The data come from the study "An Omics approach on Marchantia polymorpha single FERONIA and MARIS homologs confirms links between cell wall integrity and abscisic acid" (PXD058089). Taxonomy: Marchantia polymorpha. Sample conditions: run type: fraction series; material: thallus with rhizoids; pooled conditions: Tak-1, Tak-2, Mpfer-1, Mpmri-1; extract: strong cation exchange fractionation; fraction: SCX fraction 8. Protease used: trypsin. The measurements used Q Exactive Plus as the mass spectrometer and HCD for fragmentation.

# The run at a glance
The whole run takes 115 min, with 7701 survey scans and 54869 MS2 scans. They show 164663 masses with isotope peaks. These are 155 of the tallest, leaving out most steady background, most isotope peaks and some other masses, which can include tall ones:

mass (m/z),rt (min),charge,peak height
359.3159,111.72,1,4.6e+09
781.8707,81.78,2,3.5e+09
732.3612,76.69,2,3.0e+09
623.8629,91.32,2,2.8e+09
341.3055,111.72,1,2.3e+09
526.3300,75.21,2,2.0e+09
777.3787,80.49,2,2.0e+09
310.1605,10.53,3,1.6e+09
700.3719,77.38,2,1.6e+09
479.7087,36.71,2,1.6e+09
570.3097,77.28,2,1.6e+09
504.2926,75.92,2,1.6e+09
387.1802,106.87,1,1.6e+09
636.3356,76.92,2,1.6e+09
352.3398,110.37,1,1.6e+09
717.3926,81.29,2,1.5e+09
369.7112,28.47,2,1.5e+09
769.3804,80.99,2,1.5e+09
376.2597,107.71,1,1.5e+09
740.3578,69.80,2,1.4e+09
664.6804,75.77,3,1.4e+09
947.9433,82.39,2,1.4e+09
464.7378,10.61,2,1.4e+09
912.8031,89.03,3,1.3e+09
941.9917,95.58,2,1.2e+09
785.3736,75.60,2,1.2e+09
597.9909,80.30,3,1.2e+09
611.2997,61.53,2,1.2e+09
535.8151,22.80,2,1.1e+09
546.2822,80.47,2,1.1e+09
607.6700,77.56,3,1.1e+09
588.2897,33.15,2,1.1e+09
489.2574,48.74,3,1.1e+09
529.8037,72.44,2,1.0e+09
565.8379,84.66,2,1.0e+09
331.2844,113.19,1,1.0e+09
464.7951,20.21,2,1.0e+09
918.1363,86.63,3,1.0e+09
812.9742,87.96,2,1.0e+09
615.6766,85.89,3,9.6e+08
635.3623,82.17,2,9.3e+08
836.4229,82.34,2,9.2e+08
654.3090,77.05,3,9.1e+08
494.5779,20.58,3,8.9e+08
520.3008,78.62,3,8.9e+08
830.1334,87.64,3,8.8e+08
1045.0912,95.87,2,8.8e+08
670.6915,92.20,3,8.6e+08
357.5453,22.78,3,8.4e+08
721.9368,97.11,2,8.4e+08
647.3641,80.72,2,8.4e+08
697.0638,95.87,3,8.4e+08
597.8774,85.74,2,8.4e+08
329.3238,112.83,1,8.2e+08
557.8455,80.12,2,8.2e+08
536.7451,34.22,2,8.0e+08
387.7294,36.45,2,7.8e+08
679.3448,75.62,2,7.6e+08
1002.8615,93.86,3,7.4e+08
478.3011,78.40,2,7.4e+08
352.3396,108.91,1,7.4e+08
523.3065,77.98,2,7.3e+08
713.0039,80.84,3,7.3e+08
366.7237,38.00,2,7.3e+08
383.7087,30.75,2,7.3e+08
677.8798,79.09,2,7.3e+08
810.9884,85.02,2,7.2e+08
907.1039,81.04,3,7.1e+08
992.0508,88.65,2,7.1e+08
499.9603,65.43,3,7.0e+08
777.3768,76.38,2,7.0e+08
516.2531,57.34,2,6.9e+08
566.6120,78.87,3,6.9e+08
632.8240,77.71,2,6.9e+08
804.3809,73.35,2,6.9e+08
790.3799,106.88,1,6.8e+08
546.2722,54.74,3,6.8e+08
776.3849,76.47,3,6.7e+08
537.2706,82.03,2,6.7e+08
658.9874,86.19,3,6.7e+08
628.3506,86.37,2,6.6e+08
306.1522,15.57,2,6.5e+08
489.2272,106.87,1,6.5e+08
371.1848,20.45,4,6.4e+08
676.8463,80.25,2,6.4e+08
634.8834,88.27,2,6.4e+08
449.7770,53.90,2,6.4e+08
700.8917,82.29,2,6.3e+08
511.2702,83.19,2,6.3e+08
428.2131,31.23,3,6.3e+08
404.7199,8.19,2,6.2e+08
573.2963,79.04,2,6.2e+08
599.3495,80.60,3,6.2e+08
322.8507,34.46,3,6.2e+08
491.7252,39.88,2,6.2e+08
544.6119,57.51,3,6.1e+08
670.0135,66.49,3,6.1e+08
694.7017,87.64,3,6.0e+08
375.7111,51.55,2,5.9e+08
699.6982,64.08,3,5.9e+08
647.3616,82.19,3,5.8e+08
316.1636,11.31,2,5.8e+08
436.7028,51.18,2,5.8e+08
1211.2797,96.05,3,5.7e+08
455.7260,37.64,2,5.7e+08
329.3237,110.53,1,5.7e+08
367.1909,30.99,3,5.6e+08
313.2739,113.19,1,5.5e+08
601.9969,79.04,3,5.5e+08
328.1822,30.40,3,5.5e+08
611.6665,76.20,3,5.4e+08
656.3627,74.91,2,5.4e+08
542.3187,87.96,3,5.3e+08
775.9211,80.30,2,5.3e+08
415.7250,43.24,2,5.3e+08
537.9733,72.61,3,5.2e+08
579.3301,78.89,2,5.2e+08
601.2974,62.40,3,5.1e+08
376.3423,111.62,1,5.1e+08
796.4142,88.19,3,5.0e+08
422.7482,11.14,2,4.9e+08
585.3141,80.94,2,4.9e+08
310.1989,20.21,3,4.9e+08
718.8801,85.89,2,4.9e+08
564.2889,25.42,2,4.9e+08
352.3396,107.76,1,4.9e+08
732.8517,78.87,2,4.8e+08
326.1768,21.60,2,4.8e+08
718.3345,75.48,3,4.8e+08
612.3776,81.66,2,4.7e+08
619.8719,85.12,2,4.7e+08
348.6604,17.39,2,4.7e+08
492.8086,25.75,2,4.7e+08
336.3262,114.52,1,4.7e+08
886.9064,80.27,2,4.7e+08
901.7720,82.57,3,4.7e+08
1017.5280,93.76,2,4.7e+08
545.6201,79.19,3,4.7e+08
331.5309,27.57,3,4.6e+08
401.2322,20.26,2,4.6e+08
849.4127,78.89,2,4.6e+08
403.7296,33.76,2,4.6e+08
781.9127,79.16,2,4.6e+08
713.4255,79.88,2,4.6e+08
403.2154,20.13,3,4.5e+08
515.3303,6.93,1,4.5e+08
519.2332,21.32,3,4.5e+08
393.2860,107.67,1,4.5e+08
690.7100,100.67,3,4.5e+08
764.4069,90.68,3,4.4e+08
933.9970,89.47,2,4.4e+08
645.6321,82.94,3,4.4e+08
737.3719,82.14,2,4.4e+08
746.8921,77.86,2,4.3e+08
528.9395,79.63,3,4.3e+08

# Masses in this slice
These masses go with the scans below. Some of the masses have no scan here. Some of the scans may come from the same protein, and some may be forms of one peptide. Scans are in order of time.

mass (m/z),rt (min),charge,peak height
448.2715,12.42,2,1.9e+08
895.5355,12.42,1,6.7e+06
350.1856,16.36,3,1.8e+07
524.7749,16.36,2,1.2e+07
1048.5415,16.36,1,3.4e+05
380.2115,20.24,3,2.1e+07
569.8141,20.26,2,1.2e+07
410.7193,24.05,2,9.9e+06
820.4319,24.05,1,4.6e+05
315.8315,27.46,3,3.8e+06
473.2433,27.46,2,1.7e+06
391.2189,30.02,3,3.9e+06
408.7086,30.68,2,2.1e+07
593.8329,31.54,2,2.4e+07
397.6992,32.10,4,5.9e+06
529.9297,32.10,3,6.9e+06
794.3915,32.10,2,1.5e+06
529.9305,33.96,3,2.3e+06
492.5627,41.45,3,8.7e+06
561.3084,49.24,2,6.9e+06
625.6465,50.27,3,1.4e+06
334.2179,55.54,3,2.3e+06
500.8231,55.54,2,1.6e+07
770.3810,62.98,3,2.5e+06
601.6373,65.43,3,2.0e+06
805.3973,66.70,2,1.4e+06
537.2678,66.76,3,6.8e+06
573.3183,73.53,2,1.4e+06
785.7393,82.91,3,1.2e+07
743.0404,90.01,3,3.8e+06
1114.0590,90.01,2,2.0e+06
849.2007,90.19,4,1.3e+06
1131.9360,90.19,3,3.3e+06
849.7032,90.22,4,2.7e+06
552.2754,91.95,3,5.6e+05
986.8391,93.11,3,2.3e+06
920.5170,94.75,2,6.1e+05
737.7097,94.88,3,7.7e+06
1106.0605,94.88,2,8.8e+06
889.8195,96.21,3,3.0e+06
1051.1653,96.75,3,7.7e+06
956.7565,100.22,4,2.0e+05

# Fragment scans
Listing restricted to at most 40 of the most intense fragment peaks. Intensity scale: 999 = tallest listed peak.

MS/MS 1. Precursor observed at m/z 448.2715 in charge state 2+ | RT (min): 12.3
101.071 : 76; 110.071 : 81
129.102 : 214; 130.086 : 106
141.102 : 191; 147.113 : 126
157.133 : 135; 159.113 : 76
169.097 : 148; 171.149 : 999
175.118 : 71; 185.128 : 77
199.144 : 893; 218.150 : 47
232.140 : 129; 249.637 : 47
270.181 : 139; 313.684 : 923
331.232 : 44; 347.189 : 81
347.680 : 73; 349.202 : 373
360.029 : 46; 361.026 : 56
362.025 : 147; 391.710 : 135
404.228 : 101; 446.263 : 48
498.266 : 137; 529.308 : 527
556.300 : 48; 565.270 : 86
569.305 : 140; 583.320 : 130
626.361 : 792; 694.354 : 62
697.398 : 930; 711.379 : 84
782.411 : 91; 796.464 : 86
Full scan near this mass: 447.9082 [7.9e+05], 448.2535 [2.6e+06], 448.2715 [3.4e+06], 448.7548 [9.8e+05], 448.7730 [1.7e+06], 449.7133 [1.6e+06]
Peptide call: VVAPPERK
Assignment confidence: 99%
Interpreted peaks:
129.102: y1-H2O
130.086: y1-NH3
141.102: int. AP-CO
147.113: y1
169.097: int. AP
171.149: a2
199.144: b2
270.181: b3
313.684: y5^2
349.202: y6^2
529.308: y4
626.361: y5
697.398: y6
796.464: y7

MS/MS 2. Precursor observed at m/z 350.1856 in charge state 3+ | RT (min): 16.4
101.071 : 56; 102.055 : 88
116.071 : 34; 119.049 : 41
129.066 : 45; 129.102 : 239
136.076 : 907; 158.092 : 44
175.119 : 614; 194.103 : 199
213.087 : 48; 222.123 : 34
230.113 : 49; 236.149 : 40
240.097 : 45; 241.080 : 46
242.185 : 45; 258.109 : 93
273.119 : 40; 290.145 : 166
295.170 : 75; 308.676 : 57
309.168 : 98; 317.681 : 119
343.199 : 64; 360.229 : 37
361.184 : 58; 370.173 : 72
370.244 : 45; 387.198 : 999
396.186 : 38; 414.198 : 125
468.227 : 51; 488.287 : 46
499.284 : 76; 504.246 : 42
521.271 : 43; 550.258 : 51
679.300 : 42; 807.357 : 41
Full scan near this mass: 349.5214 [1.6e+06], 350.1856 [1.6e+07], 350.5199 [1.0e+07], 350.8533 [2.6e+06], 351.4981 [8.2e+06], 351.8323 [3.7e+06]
Peptide call: LKQEYPDR
Assignment confidence: 99%
Interpreted peaks:
101.071: Q immonium
102.055: E immonium
136.076: Y immonium
158.092: y1-NH3
175.119: y1
194.103: y3^2
213.087: int. PD
230.113: int. QE-CO
240.097: int. QE-H2O
242.185: b2
258.109: int. QE
273.119: y2-NH3
290.145: y2
370.173: y3-NH3
370.244: b3
387.198: y3
468.227: y7^2
499.284: b4
550.258: y4
679.300: y5
807.357: y6

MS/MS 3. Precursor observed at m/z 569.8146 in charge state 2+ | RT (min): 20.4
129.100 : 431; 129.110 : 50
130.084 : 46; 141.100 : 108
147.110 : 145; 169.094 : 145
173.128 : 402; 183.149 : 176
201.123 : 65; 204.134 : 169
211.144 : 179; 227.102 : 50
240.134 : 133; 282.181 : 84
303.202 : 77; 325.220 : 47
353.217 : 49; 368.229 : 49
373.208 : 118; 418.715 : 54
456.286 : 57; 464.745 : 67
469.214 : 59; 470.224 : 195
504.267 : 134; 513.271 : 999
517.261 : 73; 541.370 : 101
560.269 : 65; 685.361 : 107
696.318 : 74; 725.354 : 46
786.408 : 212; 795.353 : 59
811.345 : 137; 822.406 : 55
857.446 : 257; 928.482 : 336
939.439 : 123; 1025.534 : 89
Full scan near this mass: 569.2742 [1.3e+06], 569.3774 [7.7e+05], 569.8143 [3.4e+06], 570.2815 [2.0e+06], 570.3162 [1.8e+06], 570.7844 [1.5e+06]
Peptide call: LPAATSSHAVGK
Assignment confidence: 99%
Interpreted peaks:
130.084: y1-NH3
147.110: y1
183.149: a2
204.134: y2
211.144: b2
240.134: int. PAA
282.181: b3
303.202: y3
325.220: a4
353.217: b4
418.715: b9^2
464.745: y10^2
504.267: y11-H2O^2
513.271: y11^2
685.361: y7
786.408: y8
857.446: y9
928.482: y10
1025.534: y11

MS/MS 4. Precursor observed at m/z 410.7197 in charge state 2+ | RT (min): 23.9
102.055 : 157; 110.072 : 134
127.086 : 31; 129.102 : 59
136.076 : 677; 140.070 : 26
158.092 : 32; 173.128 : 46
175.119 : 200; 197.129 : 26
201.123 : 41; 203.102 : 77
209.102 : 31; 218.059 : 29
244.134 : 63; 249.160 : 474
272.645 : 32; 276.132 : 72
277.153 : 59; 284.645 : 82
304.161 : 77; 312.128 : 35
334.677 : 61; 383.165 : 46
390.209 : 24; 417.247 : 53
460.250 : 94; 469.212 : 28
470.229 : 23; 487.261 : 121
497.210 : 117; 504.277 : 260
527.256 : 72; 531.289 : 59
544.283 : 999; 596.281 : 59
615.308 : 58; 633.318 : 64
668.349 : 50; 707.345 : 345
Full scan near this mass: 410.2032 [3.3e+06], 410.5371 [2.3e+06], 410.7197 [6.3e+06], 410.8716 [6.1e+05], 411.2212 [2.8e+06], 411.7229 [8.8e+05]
Peptide call: LYGPNTR
Assignment confidence: 99%
Interpreted peaks:
136.076: Y immonium
158.092: y1-NH3
175.119: y1
244.134: y4^2
249.160: a2
272.645: y5^2
277.153: b2
390.209: y3
487.261: y4
527.256: b5-H2O
544.283: y5
707.345: y6

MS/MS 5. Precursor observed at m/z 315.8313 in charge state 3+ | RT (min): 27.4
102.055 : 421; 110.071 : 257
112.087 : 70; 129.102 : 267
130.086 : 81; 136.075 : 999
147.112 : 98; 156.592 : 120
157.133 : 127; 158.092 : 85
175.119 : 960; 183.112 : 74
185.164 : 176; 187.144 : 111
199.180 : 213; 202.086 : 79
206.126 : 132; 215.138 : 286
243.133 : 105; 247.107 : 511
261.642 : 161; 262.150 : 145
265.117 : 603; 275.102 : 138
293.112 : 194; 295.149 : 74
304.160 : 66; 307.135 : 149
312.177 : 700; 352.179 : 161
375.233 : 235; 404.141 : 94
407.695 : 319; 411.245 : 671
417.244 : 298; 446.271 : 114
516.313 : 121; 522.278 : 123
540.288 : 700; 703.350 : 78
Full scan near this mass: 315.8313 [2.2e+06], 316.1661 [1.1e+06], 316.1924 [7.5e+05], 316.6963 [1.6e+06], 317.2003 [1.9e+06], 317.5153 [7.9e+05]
Peptide call: LEYEVHR
Assignment confidence: 99%
Interpreted peaks:
102.055: E immonium
110.071: H immonium
112.087: R-NH3 immonium
136.075: Y immonium
156.592: y2^2
158.092: y1-NH3
175.119: y1
206.126: y3^2
215.138: a2
243.133: b2
261.642: y4-H2O^2
265.117: int. EY-CO
275.102: int. EY-H2O
293.112: int. EY
295.149: y2-NH3
312.177: y2
352.179: y5^2
407.695: y6-H2O^2
411.245: y3
522.278: y4-H2O
540.288: y4
703.350: y5

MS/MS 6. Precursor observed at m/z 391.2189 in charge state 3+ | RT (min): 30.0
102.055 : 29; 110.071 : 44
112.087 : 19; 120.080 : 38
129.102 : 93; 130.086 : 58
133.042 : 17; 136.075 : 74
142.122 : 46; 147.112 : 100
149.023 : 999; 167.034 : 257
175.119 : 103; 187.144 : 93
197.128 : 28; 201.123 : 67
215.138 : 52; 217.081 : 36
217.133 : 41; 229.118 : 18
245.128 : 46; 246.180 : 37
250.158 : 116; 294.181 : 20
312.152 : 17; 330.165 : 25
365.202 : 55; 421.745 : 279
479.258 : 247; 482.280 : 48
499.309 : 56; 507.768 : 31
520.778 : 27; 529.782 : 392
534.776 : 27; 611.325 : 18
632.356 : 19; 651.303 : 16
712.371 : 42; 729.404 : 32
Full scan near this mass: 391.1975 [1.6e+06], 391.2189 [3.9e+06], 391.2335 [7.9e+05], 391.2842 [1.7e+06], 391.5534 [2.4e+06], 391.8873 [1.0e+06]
Peptide call: ITDITEPARR
Assignment confidence: 99%
Interpreted peaks:
102.055: E immonium
112.087: R-NH3 immonium
175.119: y1
187.144: a2
197.128: b2-H2O
201.123: int. DI-CO
215.138: b2
217.081: int. TD
229.118: int. DI
250.158: y4^2
312.152: b3-H2O
330.165: b3
365.202: y6^2
421.745: y7^2
479.258: y8^2
482.280: y4-NH3
499.309: y4
520.778: y9-H2O^2
529.782: y9^2
611.325: y5-NH3
712.371: y6-NH3
729.404: y6

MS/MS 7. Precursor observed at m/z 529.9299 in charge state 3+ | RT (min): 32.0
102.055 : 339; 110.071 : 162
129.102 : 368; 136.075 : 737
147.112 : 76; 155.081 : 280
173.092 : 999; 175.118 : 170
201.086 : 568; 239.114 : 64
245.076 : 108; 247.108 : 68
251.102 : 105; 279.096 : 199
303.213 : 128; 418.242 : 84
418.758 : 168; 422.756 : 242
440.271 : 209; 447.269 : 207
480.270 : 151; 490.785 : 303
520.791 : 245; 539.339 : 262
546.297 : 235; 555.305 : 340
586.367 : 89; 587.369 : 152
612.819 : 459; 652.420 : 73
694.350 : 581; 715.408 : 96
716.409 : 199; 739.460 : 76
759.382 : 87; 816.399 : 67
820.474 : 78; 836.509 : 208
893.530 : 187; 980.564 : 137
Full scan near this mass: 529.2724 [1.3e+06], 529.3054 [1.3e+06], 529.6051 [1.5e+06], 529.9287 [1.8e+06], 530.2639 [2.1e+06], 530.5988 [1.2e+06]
Peptide call: AEYDESGPSIVHRK
Assignment confidence: 99%
Interpreted peaks:
102.055: E immonium
110.071: H immonium
129.102: y1-H2O
136.075: Y immonium
147.112: y1
155.081: int. GP
173.092: a2
201.086: b2
245.076: int. DE
251.102: int. YD-CO
279.096: int. YD
303.213: y2
418.758: y7^2
440.271: y3
447.269: y8^2
490.785: y9^2
539.339: y4
546.297: y10-H2O^2
555.305: y10^2
612.819: y11^2
652.420: y5
694.350: y12^2
739.460: y6
836.509: y7
893.530: y8
980.564: y9

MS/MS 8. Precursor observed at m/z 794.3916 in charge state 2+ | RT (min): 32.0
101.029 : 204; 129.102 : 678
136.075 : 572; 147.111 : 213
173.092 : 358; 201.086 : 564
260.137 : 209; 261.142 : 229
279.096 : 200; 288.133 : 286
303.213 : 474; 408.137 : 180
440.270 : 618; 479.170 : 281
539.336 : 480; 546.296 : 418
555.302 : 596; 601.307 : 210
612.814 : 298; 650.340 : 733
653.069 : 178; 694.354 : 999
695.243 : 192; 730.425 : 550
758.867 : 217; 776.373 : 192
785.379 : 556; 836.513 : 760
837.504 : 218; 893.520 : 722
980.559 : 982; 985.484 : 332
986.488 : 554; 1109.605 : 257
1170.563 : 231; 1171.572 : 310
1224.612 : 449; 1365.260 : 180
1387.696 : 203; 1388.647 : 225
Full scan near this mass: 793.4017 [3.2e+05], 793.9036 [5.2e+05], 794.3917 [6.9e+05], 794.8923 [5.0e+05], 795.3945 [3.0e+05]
Same neutral mass as scan 7, in a different charge state and at about the same time. Recurring here: scan 7's y3, y4, y7, y8, y9, y10^2, y11^2 and y12^2.
Peptide call: AEYDESGPSIVHRK
Assignment confidence: 99%
Interpreted peaks:
129.102: y1-H2O
136.075: Y immonium
147.111: y1
173.092: a2
201.086: b2
279.096: int. YD
303.213: y2
408.137: int. EYD
440.270: y3
479.170: b4
539.336: y4
546.296: y10-H2O^2
555.302: y10^2
612.814: y11^2
694.354: y12^2
695.243: b6
758.867: y13^2
785.379: p-H2O^2
836.513: y7
893.520: y8
980.559: y9
1109.605: y10
1224.612: y11
1387.696: y12

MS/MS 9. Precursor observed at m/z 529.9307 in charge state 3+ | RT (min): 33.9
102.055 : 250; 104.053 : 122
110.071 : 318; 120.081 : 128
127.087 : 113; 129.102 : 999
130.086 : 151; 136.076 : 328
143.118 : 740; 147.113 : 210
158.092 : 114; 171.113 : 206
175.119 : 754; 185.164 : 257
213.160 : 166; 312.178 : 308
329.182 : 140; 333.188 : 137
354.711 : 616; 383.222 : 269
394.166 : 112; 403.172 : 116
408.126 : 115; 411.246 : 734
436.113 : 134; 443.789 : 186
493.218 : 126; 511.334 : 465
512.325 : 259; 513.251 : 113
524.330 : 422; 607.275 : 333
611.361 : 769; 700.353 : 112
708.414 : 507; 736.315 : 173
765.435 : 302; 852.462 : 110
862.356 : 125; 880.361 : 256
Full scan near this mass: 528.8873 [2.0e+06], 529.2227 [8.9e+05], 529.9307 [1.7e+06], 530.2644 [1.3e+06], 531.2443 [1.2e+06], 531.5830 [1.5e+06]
Peptide call: KAEYDESGPSIVHR
Assignment confidence: 99%
Interpreted peaks:
102.055: E immonium
110.071: H immonium
136.076: Y immonium
158.092: y1-NH3
175.119: y1
185.164: int. IV-CO
213.160: int. IV
312.178: y2
329.182: b3
354.711: y6^2
383.222: y7^2
403.172: b7-H2O^2
411.246: y3
524.330: y4
607.275: b5
611.361: y5
708.414: y6
736.315: b6
765.435: y7
852.462: y8
862.356: b8-H2O
880.361: b8

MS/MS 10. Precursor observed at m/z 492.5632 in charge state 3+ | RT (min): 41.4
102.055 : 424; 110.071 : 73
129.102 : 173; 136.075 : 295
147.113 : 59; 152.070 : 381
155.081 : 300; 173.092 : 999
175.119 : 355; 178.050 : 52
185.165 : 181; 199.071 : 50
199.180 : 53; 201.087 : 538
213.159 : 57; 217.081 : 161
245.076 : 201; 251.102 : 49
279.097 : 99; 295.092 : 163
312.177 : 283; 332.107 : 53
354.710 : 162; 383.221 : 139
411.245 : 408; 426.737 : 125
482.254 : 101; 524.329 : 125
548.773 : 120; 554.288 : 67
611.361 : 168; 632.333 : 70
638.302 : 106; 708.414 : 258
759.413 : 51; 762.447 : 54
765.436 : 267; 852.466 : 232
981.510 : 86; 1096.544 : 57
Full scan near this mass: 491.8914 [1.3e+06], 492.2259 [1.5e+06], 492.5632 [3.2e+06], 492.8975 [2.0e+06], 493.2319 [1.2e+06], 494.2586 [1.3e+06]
Peptide call: no confident match

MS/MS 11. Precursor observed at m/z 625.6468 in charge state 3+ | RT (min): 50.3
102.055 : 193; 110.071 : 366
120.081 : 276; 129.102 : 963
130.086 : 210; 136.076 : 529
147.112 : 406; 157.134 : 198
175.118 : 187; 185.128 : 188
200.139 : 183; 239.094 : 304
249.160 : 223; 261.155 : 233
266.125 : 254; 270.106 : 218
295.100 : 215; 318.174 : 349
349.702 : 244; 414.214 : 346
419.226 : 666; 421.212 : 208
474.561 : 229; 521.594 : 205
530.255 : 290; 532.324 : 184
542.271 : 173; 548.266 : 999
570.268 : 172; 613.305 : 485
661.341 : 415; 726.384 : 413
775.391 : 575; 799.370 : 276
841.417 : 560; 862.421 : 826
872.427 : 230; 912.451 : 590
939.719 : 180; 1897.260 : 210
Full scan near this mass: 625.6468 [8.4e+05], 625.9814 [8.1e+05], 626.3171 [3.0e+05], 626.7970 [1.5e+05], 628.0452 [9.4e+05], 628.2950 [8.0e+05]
Peptide call: LYHQALDATSNIETGNK
Assignment confidence: 99%
Interpreted peaks:
102.055: E immonium
110.071: H immonium
129.102: y1-H2O
130.086: y1-NH3
136.076: Y immonium
147.112: y1
157.134: int. AL-CO
185.128: int. AL
249.160: a2
261.155: y2
266.125: y5-NH3^2
318.174: y3
414.214: b3
419.226: y4
421.212: b7^2
530.255: y5-H2O
542.271: b4
548.266: y5
613.305: b5
661.341: y6
726.384: b6
775.391: y7
799.370: b15-NH3^2
841.417: b7
862.421: y8
872.427: y16-H2O^2
912.451: b8

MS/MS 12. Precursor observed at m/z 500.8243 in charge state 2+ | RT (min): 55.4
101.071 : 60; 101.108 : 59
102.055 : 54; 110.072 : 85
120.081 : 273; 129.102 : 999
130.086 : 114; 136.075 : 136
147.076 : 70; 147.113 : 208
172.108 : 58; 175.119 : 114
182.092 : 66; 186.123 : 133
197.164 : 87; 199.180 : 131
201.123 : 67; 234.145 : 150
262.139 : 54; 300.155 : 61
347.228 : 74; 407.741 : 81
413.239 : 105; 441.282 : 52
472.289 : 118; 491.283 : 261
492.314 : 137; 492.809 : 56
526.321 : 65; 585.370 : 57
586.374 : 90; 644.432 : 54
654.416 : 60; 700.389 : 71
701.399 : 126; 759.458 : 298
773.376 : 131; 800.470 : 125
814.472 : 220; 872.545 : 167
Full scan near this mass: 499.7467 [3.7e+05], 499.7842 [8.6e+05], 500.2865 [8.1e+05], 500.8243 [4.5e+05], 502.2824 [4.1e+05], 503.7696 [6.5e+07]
Peptide call: KIDALLLSK
Assignment confidence: 99%
Interpreted peaks:
101.108: a1
129.102: y1-H2O
130.086: y1-NH3
147.113: y1
234.145: y2
300.155: int. IDA
347.228: y3
413.239: int. IDAL
492.314: p-NH3^2
644.432: y6
654.416: b6
759.458: y7
872.545: y8

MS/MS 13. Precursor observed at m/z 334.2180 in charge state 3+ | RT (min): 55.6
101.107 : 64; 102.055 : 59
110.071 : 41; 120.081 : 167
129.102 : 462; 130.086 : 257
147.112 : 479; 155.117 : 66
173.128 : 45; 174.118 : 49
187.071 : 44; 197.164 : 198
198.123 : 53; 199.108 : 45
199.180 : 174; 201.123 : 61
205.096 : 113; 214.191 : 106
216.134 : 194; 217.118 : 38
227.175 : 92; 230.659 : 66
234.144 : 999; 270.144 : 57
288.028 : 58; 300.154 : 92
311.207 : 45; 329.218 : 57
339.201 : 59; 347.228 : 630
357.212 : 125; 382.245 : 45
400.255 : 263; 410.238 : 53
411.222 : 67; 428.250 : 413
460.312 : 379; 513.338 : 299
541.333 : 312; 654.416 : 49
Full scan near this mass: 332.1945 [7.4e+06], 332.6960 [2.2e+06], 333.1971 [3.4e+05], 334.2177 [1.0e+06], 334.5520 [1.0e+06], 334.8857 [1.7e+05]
Same neutral mass as scan 12, at another charge and at about the same time. Shared peaks include scan 12's b6, y1, y2 and y3.
Peptide call: KIDALLLSK
Assignment confidence: 99%
Interpreted peaks:
101.107: a1
129.102: y1-H2O
130.086: y1-NH3
147.112: y1
173.128: int. LS-CO
174.118: y3^2
187.071: int. DA
199.180: int. LL-CO
201.123: int. LS
214.191: a2
216.134: y2-H2O
217.118: y2-NH3
227.175: int. LL
230.659: y4^2
234.144: y2
300.154: int. IDA
329.218: a3
339.201: b3-H2O
347.228: y3
357.212: b3
400.255: a4
410.238: b4-H2O
411.222: b4-NH3
428.250: b4
460.312: y4
513.338: a5
541.333: b5
654.416: b6

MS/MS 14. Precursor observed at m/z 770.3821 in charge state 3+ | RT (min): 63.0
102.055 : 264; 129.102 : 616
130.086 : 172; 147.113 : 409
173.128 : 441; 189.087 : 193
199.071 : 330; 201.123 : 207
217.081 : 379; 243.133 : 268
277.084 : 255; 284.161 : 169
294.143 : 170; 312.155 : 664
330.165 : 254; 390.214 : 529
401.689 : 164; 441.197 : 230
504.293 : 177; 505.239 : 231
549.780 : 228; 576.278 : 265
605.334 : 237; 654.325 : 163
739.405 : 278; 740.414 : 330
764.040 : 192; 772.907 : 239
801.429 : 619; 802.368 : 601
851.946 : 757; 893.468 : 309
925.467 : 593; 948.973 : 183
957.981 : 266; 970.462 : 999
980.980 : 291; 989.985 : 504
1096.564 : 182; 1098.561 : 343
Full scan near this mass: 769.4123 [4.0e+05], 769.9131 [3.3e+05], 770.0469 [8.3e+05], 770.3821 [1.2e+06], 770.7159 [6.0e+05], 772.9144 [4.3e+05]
Peptide call: not identified

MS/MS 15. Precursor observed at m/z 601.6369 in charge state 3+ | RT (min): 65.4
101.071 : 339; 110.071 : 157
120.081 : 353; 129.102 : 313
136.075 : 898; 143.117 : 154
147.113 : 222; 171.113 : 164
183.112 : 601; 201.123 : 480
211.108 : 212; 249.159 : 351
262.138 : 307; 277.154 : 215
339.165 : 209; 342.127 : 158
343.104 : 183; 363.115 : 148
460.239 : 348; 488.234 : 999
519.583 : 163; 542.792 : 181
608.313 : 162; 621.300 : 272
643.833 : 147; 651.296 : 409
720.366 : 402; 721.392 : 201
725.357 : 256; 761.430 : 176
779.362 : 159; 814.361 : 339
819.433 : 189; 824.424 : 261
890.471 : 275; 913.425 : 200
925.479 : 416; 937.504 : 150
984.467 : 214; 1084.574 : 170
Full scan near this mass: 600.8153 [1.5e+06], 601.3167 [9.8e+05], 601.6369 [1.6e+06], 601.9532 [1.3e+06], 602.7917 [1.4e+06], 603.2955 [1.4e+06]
Peptide call: KFSGNSVVAVYYPEDK
Assignment confidence: 99%
Interpreted peaks:
120.081: F immonium
129.102: y1-H2O
136.075: Y immonium
143.117: int. VA-CO
147.113: y1
171.113: int. VA
262.138: y2
342.127: int. PED
488.234: y4
621.300: b6
651.296: y5
720.366: b7
814.361: y6
819.433: b8
890.471: b9
913.425: y7
984.467: y8

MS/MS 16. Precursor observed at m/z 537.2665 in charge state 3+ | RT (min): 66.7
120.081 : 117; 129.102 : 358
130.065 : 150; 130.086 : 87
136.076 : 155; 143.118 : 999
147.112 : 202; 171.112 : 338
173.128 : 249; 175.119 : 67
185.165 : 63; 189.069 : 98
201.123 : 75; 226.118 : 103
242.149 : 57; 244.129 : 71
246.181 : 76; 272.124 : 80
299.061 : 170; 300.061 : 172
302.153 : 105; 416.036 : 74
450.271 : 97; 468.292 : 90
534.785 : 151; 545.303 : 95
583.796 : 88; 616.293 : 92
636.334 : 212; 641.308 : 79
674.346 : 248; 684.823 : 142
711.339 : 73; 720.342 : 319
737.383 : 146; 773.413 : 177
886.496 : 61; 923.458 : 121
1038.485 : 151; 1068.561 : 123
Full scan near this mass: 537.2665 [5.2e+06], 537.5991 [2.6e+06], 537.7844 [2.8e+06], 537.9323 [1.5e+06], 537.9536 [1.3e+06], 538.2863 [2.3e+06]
Peptide call: GLASDKDWTGEGFVK
Assignment confidence: 99%
Interpreted peaks:
120.081: F immonium
129.102: y1-H2O
130.086: y1-NH3
143.118: a2
147.112: y1
171.112: b2
242.149: b3
244.129: int. DK
246.181: y2
450.271: y4
583.796: y10^2
636.334: y6
641.308: y11^2
684.823: y12^2
711.339: y13-H2O^2
720.342: y13^2
737.383: y7
923.458: y8
1038.485: y9

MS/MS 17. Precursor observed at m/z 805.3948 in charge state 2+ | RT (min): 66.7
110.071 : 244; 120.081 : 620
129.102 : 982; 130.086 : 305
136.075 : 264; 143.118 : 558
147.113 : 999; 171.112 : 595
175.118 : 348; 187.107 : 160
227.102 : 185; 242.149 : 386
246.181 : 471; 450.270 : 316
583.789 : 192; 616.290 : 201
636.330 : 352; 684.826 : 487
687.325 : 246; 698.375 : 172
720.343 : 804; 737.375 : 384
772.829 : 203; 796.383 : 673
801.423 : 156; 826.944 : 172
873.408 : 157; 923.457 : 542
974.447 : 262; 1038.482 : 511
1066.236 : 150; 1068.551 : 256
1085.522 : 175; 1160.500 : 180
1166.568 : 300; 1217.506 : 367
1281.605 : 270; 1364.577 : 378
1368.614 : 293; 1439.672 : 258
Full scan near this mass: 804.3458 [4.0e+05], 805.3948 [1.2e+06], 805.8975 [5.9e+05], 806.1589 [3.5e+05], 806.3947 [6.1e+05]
Same neutral mass as scan 16, in a different charge state and at about the same time. Shared peaks include scan 16's y4, y6, y7, y8, y9, y10^2, y12^2 and y13^2.
Peptide call: GLASDKDWTGEGFVK
Assignment confidence: 99%
Interpreted peaks:
120.081: F immonium
129.102: y1-H2O
130.086: y1-NH3
143.118: a2
147.113: y1
171.112: b2
242.149: b3
246.181: y2
450.270: y4
583.789: y10^2
636.330: y6
684.826: y12^2
687.325: b7
720.343: y13^2
737.375: y7
796.383: p-H2O^2
873.408: b8
923.457: y8
974.447: b9
1038.482: y9
1160.500: b11
1166.568: y10
1281.605: y11
1368.614: y12
1439.672: y13

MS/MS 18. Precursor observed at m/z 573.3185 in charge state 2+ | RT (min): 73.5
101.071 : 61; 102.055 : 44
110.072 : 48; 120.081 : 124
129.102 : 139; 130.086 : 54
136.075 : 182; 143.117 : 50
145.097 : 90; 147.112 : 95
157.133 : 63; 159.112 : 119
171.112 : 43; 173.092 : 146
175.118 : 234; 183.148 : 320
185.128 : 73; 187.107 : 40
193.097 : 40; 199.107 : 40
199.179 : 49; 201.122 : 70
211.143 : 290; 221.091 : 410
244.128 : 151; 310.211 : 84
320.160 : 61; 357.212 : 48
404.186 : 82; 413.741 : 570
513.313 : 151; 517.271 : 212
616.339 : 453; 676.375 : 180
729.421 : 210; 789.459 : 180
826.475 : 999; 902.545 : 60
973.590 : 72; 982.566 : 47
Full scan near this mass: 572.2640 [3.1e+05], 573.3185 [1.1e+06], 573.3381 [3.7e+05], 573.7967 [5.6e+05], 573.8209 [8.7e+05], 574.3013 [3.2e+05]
Peptide call: YGVPLVINDR
Assignment confidence: 99%
Interpreted peaks:
136.075: Y immonium
175.118: y1
183.148: int. PL-CO
193.097: a2
211.143: int. PL
221.091: b2
310.211: int. VPL
320.160: b3
404.186: y3
413.741: y7^2
517.271: y4
616.339: y5
729.421: y6
826.475: y7
982.566: y9

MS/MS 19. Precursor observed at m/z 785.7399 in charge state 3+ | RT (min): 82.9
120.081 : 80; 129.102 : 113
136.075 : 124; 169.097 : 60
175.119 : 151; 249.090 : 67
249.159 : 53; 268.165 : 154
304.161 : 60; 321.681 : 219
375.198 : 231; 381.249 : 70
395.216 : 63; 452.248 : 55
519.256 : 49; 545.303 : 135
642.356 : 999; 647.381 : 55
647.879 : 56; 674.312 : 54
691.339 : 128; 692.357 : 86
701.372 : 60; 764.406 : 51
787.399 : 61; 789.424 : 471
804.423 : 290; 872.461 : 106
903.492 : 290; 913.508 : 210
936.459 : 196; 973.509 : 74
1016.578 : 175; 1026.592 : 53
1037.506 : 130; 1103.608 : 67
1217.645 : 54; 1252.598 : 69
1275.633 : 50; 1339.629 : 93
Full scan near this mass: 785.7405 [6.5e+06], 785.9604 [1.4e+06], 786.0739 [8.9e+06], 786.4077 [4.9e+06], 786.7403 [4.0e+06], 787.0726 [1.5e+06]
Peptide call: KDLYGNIVLSGGTTM(+15.99)FPGIAER
Assignment confidence: 99%
Interpreted peaks:
120.081: F immonium
136.075: Y immonium
175.119: y1
249.090: int. TM(+15.99)
268.165: int. PGI
304.161: y2
321.681: y6^2
375.198: y3
395.216: y7^2
452.248: b8^2
519.256: y9^2
545.303: y5
642.356: y6
674.312: b6-NH3
691.339: b6
701.372: b14-H2O^2
764.406: p-CH4SO^3
787.399: b7-NH3
789.424: y7
804.423: b7
872.461: y8-CH4SO
903.492: b8
936.459: y8
973.509: y9-CH4SO
1016.578: b9
1037.506: y9
1103.608: b10
1217.645: b12
1252.598: y12
1275.633: y13-CH4SO
1339.629: y13

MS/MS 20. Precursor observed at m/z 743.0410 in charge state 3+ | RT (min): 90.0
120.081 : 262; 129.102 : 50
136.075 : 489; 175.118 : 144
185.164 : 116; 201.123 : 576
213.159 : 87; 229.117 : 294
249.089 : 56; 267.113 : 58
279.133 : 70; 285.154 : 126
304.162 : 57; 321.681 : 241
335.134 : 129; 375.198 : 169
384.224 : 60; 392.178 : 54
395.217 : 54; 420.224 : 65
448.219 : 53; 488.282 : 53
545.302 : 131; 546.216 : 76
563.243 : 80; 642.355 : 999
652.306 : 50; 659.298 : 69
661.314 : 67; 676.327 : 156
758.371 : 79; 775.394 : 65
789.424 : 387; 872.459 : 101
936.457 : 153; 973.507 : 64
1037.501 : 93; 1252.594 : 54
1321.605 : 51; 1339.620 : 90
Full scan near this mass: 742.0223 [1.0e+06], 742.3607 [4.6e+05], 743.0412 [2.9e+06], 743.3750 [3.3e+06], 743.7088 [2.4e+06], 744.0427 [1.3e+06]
Relative to scan 19, this peptide measures about 128.10 Da lighter. The peaks in common include that scan's y6, y6^2, y7, y7^2, y8, y9, y12 and y13. Moved by the same mass: scan 19's b6 to 563.243 (b5 here), b7 to 676.327 (b6 here), b8 to 775.394 (b7 here).
Peptide call: DLYGNIVLSGGTTM(+15.99)FPGIAER
Assignment confidence: 99%
Interpreted peaks:
120.081: F immonium
136.075: Y immonium
175.118: y1
185.164: int. IV-CO
201.123: a2
213.159: int. IV
229.117: b2
249.089: int. TM(+15.99)
285.154: int. GNI
304.162: y2
321.681: y6^2
335.134: int. YGN
375.198: y3
384.224: int. GNIV
392.178: b3
395.217: y7^2
448.219: int. LYGN
488.282: y4
545.302: y5
546.216: b5-NH3
563.243: b5
642.355: y6
659.298: b6-NH3
661.314: y13-H2O^2
676.327: b6
758.371: b7-NH3
775.394: b7
789.424: y7
872.459: y8-CH4SO
936.457: y8
973.507: y9-CH4SO
1037.501: y9
1252.594: y12
1321.605: y13-H2O
1339.620: y13

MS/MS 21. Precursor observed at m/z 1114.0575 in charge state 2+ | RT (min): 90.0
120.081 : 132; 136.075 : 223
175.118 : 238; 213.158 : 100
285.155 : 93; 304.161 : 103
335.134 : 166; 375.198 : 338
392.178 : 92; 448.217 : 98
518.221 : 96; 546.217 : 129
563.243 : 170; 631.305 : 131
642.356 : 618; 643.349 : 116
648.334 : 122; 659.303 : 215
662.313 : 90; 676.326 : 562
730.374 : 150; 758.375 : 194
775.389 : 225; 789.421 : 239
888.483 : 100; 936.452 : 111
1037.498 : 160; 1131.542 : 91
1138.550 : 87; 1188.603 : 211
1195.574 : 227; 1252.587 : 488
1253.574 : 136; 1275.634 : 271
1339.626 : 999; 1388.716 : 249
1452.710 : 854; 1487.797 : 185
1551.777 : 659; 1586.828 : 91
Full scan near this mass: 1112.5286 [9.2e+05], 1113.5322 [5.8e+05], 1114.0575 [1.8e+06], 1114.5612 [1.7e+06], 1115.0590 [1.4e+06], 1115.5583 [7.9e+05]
The same neutral mass as scan 20, at another charge and at about the same time. Recurring here: scan 20's y2, y3, y6, y7, y8, y9, y12 and y13.
Peptide call: DLYGNIVLSGGTTM(+15.99)FPGIAER
Assignment confidence: 99%
Interpreted peaks:
120.081: F immonium
136.075: Y immonium
175.118: y1
213.158: int. IV
285.155: int. GNI
304.161: y2
335.134: int. YGN
375.198: y3
392.178: b3
448.217: int. LYGN
546.217: b5-NH3
563.243: b5
642.356: y6
648.334: a6
659.303: b6-NH3
676.326: b6
758.375: b7-NH3
775.389: b7
789.421: y7
888.483: b8
936.452: y8
1037.498: y9
1138.550: y10
1188.603: y12-CH4SO
1195.574: y11
1252.587: y12
1275.634: y13-CH4SO
1339.626: y13
1388.716: y14-CH4SO
1452.710: y14
1551.777: y15

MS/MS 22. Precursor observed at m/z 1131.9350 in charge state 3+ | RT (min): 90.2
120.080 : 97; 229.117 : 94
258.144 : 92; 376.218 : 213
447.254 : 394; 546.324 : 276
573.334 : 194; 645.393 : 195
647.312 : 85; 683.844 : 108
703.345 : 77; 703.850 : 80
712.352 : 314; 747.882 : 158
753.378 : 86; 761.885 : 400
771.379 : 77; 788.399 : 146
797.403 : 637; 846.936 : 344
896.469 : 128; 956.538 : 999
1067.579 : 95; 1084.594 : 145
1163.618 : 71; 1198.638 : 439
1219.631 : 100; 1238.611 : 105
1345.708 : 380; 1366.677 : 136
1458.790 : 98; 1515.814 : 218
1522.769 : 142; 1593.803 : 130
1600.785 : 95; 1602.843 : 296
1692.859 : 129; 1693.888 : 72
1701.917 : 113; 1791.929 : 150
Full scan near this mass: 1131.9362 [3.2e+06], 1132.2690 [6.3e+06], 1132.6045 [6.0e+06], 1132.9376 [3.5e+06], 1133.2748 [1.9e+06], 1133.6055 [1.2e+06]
Peptide call: EVMASPRPEQLQGVAVVSGLFNQPDVVVATQK
Assignment confidence: 99%
Interpreted peaks:
120.080: F immonium
229.117: b2
258.144: y2-NH3
376.218: y3
447.254: y4
546.324: y5
645.393: y6
683.844: b12^2
703.345: b13-H2O^2
703.850: b13-H2O^2 isotope
712.352: b13^2
761.885: b14^2
771.379: b7
788.399: b15-H2O^2
797.403: b15^2
846.936: b16^2
896.469: b17^2
956.538: y9
1067.579: y10-NH3
1084.594: y10
1198.638: y11
1219.631: b23^2
1238.611: b11
1345.708: y12
1366.677: b12
1458.790: y13
1515.814: y14
1522.769: b14
1593.803: b15
1602.843: y15
1692.859: b16
1701.917: y16
1791.929: b17

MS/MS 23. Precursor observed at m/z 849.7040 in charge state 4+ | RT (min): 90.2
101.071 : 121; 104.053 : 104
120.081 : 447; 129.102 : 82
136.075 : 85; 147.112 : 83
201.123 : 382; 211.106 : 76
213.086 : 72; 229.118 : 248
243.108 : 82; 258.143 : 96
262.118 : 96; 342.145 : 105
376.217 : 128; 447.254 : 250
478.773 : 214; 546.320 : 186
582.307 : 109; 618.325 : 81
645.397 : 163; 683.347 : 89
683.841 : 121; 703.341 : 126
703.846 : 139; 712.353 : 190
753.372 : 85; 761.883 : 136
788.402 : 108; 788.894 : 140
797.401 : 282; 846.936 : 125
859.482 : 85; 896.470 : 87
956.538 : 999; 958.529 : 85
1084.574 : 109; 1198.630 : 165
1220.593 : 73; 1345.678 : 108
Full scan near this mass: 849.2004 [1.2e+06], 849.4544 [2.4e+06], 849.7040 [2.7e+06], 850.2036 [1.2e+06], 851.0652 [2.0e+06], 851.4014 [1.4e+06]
Peptide call: EVMASPRPEQLQGVAVVSGLFNQPDVVVATQK with an M+2 precursor
Assignment confidence: 90%
Interpreted peaks:
101.071: Q immonium
104.053: M immonium
120.081: F immonium
129.102: y1-H2O
147.112: y1
201.123: a2
211.106: b2-H2O
213.086: int. PD
229.118: b2
243.108: int. NQ
258.143: y2-NH3
262.118: int. FN
342.145: b3-H2O
376.217: y3
447.254: y4
478.773: y9^2
546.320: y5
645.397: y6
683.841: b12^2
703.341: b13-H2O^2
703.846: b13-NH3^2
712.353: b13^2
753.372: b7-H2O
761.883: b14^2
788.402: b15-H2O^2
788.894: b15-NH3^2
797.401: b15^2
846.936: b16^2
859.482: y8
896.470: b17^2
956.538: y9
1198.630: y11
1220.593: b11-H2O

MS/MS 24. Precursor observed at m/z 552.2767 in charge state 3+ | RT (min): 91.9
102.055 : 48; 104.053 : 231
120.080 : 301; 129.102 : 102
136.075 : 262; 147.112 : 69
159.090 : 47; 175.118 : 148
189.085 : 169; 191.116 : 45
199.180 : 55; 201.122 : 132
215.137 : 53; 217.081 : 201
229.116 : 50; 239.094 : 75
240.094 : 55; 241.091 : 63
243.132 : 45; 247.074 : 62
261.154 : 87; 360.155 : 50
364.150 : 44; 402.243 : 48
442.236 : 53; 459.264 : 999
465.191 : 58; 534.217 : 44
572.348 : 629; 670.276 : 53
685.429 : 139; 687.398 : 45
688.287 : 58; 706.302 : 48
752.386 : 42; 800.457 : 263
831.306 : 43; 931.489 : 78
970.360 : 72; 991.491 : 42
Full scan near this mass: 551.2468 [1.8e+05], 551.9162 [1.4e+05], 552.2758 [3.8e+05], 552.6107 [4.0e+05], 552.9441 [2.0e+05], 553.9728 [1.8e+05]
Peptide call: SEFTSTAMDILGNIR
Assignment confidence: 99%
Interpreted peaks:
102.055: E immonium
104.053: M immonium
120.080: F immonium
175.118: y1
189.085: a2
201.122: int. DI-CO
217.081: b2
229.116: int. DI
247.074: int. MD
360.155: int. MDI
364.150: b3
402.243: y3
442.236: y4-NH3
459.264: y4
465.191: b4
534.217: b5-H2O
572.348: y5
685.429: y6
706.302: b7-H2O
800.457: y7
931.489: y8

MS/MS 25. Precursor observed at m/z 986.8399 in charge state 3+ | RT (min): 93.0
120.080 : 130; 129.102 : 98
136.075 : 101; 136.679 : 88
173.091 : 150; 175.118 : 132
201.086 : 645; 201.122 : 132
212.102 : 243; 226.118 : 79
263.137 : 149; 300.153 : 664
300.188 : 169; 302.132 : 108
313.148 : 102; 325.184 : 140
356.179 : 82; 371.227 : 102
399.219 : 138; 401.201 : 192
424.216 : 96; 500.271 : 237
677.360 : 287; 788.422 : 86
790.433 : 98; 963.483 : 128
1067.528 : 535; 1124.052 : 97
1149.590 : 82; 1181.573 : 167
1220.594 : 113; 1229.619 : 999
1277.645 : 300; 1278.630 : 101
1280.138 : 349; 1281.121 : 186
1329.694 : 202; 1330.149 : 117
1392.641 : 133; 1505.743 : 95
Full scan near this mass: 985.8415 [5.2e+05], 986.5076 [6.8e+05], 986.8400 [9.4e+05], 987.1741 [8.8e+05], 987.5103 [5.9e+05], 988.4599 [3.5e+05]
Peptide call: AEVVTPNLPEASMLLDGASVGTLEEMRK with an M+1 precursor
Assignment confidence: 90%
Interpreted peaks:
129.102: y1-H2O
173.091: a2
201.086: b2
201.122: int. VT
212.102: int. PN
300.153: b3
300.188: int. VVT
313.148: int. TPN
325.184: int. PNL
371.227: a4
399.219: b4
401.201: int. GTLE
500.271: b5
963.483: y8
1067.528: y20^2
1124.052: y21^2
1149.590: y10
1220.594: y23-H2O^2
1229.619: y23^2
1277.645: y12
1280.138: y24^2
1329.694: y25^2
1505.743: y14

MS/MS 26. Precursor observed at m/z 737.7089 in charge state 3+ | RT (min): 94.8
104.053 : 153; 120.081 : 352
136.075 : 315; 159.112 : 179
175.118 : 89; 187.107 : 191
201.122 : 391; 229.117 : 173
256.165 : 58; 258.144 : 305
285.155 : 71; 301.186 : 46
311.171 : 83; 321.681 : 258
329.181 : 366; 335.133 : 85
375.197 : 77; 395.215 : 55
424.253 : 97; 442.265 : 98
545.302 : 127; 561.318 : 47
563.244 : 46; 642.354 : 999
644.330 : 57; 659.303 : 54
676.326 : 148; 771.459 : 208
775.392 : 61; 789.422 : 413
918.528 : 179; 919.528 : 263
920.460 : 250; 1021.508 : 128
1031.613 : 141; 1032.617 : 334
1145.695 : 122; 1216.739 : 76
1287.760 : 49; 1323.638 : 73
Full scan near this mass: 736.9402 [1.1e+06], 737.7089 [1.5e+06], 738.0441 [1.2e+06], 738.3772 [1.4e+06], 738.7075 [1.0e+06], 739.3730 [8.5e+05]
Compared with scan 21, the neutral mass is about 16.00 Da lighter. Recurring here: scan 21's b5, b6, b7, y1, y3, y6 and y7. Moved by the same mass: scan 21's y8 to 920.460, y9 to 1021.508, y13 to 1323.638.
Peptide call: DLYGNIVLSGGTTMFPGIAER
Assignment confidence: 99%
Interpreted peaks:
104.053: M immonium
120.081: F immonium
136.075: Y immonium
175.118: y1
201.122: a2
229.117: b2
258.144: int. LSG
285.155: int. GNI
321.681: y6^2
335.133: int. YGN
375.197: y3
395.215: y7^2
545.302: y5
563.244: b5
642.354: y6
659.303: b6-NH3
676.326: b6
775.392: b7
789.422: y7
920.460: y8
1021.508: y9
1323.638: y13

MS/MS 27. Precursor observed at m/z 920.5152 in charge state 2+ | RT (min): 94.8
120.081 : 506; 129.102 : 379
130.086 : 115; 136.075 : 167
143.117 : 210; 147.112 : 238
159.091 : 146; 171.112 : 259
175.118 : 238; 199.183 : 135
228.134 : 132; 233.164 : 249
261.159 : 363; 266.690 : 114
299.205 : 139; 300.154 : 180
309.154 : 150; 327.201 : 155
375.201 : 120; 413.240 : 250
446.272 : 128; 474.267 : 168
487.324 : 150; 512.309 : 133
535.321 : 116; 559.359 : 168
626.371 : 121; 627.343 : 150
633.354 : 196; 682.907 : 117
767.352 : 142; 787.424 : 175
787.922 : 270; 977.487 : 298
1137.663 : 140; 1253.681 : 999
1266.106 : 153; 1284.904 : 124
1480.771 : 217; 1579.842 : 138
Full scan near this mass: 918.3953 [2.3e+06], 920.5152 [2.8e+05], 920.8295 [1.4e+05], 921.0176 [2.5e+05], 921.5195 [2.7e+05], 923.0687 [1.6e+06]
Peptide call: IFVGGLPYYLTEVQIK
Assignment confidence: 80%
Close rivals: something unlisted 20%
Interpreted peaks:
120.081: F immonium
129.102: y1-H2O
130.086: y1-NH3
136.075: Y immonium
147.112: y1
228.134: int. GGL
233.164: a2
261.159: b2
327.201: int. VGGL
446.272: a5
474.267: b5
487.324: y4
627.343: y10^2
1253.681: y10
1579.842: y14

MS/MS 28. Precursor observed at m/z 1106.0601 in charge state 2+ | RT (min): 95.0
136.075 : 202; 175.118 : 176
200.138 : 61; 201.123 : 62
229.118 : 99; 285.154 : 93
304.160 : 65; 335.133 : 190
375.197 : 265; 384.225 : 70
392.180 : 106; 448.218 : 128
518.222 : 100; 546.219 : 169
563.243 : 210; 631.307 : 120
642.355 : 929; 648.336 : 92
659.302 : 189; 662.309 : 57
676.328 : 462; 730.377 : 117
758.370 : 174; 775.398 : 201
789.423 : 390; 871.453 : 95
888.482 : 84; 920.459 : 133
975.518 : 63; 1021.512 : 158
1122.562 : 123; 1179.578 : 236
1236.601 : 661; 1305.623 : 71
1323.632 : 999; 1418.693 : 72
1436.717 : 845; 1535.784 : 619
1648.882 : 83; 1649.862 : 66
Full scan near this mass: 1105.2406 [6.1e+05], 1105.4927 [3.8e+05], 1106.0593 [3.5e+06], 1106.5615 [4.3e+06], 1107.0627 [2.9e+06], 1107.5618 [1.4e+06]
Same neutral mass as scan 26, at another charge and at about the same time. The peaks in common include scan 26's b7, y1, y3, y6, y7, y8, y9 and y13.
Peptide call: DLYGNIVLSGGTTMFPGIAER
Assignment confidence: 99%
Interpreted peaks:
136.075: Y immonium
175.118: y1
201.123: a2
229.118: b2
285.154: int. GNI
304.160: y2
335.133: int. YGN
375.197: y3
384.225: int. GNIV
392.180: b3
448.218: int. LYGN
546.219: b5-NH3
563.243: b5
642.355: y6
648.336: a6
659.302: b6-NH3
676.328: b6
758.370: b7-NH3
775.398: b7
789.423: y7
871.453: b8-NH3
888.482: b8
920.459: y8
975.518: b9
1021.512: y9
1122.562: y10
1179.578: y11
1236.601: y12
1305.623: y13-H2O
1323.632: y13
1418.693: y14-H2O
1436.717: y14
1535.784: y15
1648.882: y16

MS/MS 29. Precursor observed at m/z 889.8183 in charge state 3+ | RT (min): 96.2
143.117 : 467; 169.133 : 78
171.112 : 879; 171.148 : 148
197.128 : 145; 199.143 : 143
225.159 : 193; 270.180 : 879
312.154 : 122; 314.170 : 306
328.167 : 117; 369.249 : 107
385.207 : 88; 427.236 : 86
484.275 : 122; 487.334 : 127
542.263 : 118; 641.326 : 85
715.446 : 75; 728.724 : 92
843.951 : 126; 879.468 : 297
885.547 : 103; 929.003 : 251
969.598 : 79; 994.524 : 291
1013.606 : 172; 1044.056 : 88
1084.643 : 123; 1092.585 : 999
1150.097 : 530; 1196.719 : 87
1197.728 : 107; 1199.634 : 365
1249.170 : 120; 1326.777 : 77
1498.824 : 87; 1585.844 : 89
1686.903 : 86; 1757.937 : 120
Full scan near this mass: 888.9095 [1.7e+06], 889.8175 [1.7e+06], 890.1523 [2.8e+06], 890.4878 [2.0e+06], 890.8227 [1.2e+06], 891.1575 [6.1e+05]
Peptide call: AVVVDPVMVATSGDELAGAGILDALRK
Assignment confidence: 99%
Interpreted peaks:
143.117: a2
169.133: int. PV-CO
171.112: b2
171.148: int. VV-CO
197.128: int. PV
199.143: int. VV
270.180: b3
312.154: int. VDP
314.170: int. VVD
328.167: int. PVM
369.249: b4
427.236: int. PVMV
484.275: b5
487.334: y4
715.446: y6
843.951: y17^2
879.468: y18^2
885.547: y8
929.003: y19^2
994.524: y20^2
1013.606: y10
1044.056: y21^2
1084.643: y11
1092.585: y22^2
1150.097: y23^2
1197.728: y12
1199.634: y24^2
1249.170: y25^2
1326.777: y13
1498.824: y15
1585.844: y16
1686.903: y17
1757.937: y18

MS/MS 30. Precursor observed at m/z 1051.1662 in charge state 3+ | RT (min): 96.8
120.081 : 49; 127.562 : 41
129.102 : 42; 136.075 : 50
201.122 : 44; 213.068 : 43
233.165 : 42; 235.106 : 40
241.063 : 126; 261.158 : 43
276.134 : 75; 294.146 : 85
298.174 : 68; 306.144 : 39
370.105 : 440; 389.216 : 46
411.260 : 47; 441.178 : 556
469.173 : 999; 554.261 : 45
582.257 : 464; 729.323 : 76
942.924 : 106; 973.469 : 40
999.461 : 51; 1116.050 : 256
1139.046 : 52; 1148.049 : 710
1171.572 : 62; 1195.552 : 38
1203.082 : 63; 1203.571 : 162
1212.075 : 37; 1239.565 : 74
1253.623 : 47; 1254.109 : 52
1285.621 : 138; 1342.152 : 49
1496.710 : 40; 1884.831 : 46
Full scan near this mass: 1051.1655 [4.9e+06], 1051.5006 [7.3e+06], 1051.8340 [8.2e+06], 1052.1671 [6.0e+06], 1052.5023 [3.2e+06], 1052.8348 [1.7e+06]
Peptide call: C(+39.99)PEVLFQPSLIGMEASGIHETTYNSIM(+15.99)K
Assignment confidence: 40%
Close rivals: something unlisted 60%
Interpreted peaks:
120.081: F immonium
129.102: y1-H2O
136.075: Y immonium
201.122: int. SL
213.068: a2
233.165: int. LF-CO
241.063: b2
261.158: int. LF
276.134: int. FQ
294.146: y2
298.174: int. PSL
370.105: b3
389.216: int. LFQ
411.260: int. PSLI
441.178: a4
469.173: b4
554.261: a5
582.257: b5
729.323: b6
942.924: y17^2
973.469: y8
999.461: y18^2
1116.050: y21-CH4SO^2
1139.046: y21-H2O^2
1148.049: y21^2
1203.082: y22-H2O^2
1203.571: y22-NH3^2
1212.075: y22^2
1239.565: y10
1285.621: y23^2
1342.152: y24^2
1496.710: y13
1884.831: y17

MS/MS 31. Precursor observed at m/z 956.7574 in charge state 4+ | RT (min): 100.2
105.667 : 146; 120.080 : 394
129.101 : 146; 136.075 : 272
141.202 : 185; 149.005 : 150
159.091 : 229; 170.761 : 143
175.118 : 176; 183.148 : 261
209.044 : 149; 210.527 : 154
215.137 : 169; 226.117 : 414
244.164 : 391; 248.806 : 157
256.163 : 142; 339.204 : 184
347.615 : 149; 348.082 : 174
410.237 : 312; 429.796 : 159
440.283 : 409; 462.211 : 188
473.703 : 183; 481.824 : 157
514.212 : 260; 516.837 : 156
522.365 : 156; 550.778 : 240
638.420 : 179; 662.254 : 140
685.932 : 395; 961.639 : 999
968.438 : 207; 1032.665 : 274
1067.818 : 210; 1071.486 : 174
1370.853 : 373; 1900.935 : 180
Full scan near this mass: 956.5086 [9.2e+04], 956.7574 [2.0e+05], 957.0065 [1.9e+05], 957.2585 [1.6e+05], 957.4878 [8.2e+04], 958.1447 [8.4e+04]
Peptide call: none found

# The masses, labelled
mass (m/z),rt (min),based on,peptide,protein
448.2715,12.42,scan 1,VVAPPERK,Actin (A0A176WPP5)
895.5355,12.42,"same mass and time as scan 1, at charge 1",VVAPPERK,Actin (A0A176WPP5)
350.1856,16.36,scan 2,LKQEYPDR,dihydropyrimidine dehydrogenase (NADP(+)) (A0AAF6AQT6)
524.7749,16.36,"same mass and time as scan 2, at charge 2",LKQEYPDR,dihydropyrimidine dehydrogenase (NADP(+)) (A0AAF6AQT6)
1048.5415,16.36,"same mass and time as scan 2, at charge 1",LKQEYPDR,dihydropyrimidine dehydrogenase (NADP(+)) (A0AAF6AQT6)
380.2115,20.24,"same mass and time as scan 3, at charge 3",LPAATSSHAVGK,Reticulon-like protein (A0AAF6BN29)
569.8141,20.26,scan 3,LPAATSSHAVGK,Reticulon-like protein (A0AAF6BN29)
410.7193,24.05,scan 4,LYGPNTR,dihydropyrimidine dehydrogenase (NADP(+)) (A0AAF6AQT6)
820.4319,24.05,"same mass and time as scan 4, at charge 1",LYGPNTR,dihydropyrimidine dehydrogenase (NADP(+)) (A0AAF6AQT6)
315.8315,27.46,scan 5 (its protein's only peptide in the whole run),LEYEVHR,AP complex subunit sigma (A0AAF6ARY4) (rests on one peptide)
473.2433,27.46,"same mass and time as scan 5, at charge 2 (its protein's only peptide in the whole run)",LEYEVHR,AP complex subunit sigma (A0AAF6ARY4) (rests on one peptide)
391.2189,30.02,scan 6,ITDITEPARR,dihydropyrimidine dehydrogenase (NADP(+)) (A0AAF6AQT6)
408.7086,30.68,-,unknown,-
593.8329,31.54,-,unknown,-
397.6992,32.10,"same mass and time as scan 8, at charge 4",AEYDESGPSIVHRK,Actin (A0A176WPP5)
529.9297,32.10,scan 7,AEYDESGPSIVHRK,Actin (A0A176WPP5)
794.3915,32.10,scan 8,AEYDESGPSIVHRK,Actin (A0A176WPP5)
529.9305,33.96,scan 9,KAEYDESGPSIVHR,Actin (A0A176WPP5)
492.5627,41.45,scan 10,unknown,-
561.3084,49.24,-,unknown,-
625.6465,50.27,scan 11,LYHQALDATSNIETGNK,SNARE-complex protein Syntaxin-18 N-terminal domain-containing protein (A0A176VL44)
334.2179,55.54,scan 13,KIDALLLSK,Reticulon-like protein (A0AAF6BN29)
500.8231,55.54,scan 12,KIDALLLSK,Reticulon-like protein (A0AAF6BN29)
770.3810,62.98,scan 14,unknown,-
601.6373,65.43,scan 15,KFSGNSVVAVYYPEDK,Splicing factor U2af large subunit (A0A176VES7)
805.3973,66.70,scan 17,GLASDKDWTGEGFVK,dihydropyrimidine dehydrogenase (NADP(+)) (A0AAF6AQT6)
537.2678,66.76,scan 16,GLASDKDWTGEGFVK,dihydropyrimidine dehydrogenase (NADP(+)) (A0AAF6AQT6)
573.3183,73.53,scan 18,YGVPLVINDR,Thiamine phosphate synthase (A0AAF6BIN3)
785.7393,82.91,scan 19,KDLYGNIVLSGGTTM(+15.99)FPGIAER,Actin (A0A176WPP5)
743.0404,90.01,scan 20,DLYGNIVLSGGTTM(+15.99)FPGIAER,Actin (A0A176WPP5)
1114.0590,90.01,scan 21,DLYGNIVLSGGTTM(+15.99)FPGIAER,Actin (A0A176WPP5)
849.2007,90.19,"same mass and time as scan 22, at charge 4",EVMASPRPEQLQGVAVVSGLFNQPDVVVATQK,Thiamine phosphate synthase (A0AAF6BIN3)
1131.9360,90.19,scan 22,EVMASPRPEQLQGVAVVSGLFNQPDVVVATQK,Thiamine phosphate synthase (A0AAF6BIN3)
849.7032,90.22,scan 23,EVMASPRPEQLQGVAVVSGLFNQPDVVVATQK with an M+2 precursor,Thiamine phosphate synthase (A0AAF6BIN3)
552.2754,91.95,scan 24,SEFTSTAMDILGNIR,SNARE-complex protein Syntaxin-18 N-terminal domain-containing protein (A0A176VL44)
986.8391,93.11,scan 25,AEVVTPNLPEASMLLDGASVGTLEEMRK with an M+1 precursor,Thiamine phosphate synthase (A0AAF6BIN3)
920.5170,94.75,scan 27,IFVGGLPYYLTEVQIK (uncertain),"Splicing factor U2af large subunit (A0A176VES7), if the peptide is right"
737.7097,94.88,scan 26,DLYGNIVLSGGTTMFPGIAER,Actin (A0A176WPP5)
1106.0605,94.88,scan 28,DLYGNIVLSGGTTMFPGIAER,Actin (A0A176WPP5)
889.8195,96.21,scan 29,AVVVDPVMVATSGDELAGAGILDALRK,Thiamine phosphate synthase (A0AAF6BIN3)
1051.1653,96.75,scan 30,C(+39.99)PEVLFQPSLIGMEASGIHETTYNSIM(+15.99)K (only a guess),"Actin (A0A176WPP5), if the peptide is right"
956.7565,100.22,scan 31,unknown,-

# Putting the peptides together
- Scans 1, 7, 8, 9, 19, 20, 21, 26 and 28: 5 peptides of Actin (AXG93_763s1220, A0A176WPP5). These scans cover residues 371-392, 409-416 and 439-453 of its 455 residues. Scan 30 may belong here too.
- Scans 2, 4, 6, 16 and 17: 4 peptides of dihydropyrimidine dehydrogenase (NADP(+)) (Mp_1g16420, A0AAF6AQT6). These scans cover residues 121-127, 153-160, 239-248 and 410-424 of its 433 residues.
- Scans 3, 12 and 13: 2 peptides of Reticulon-like protein (Mp_6g03260, A0AAF6BN29). These scans cover residues 24-35 and 223-231 of its 243 residues.
- Scans 11 and 24: 2 peptides of SNARE-complex protein Syntaxin-18 N-terminal domain-containing protein (AXG93_868s1250, A0A176VL44). These scans cover residues 45-59 and 263-279 of its 313 residues.
- Scans 18, 22, 23, 25 and 29: 4 peptides of Thiamine phosphate synthase (Mp_5g15420, A0AAF6BIN3). These scans cover residues 149-175, 181-208, 390-399 and 500-531 of its 548 residues.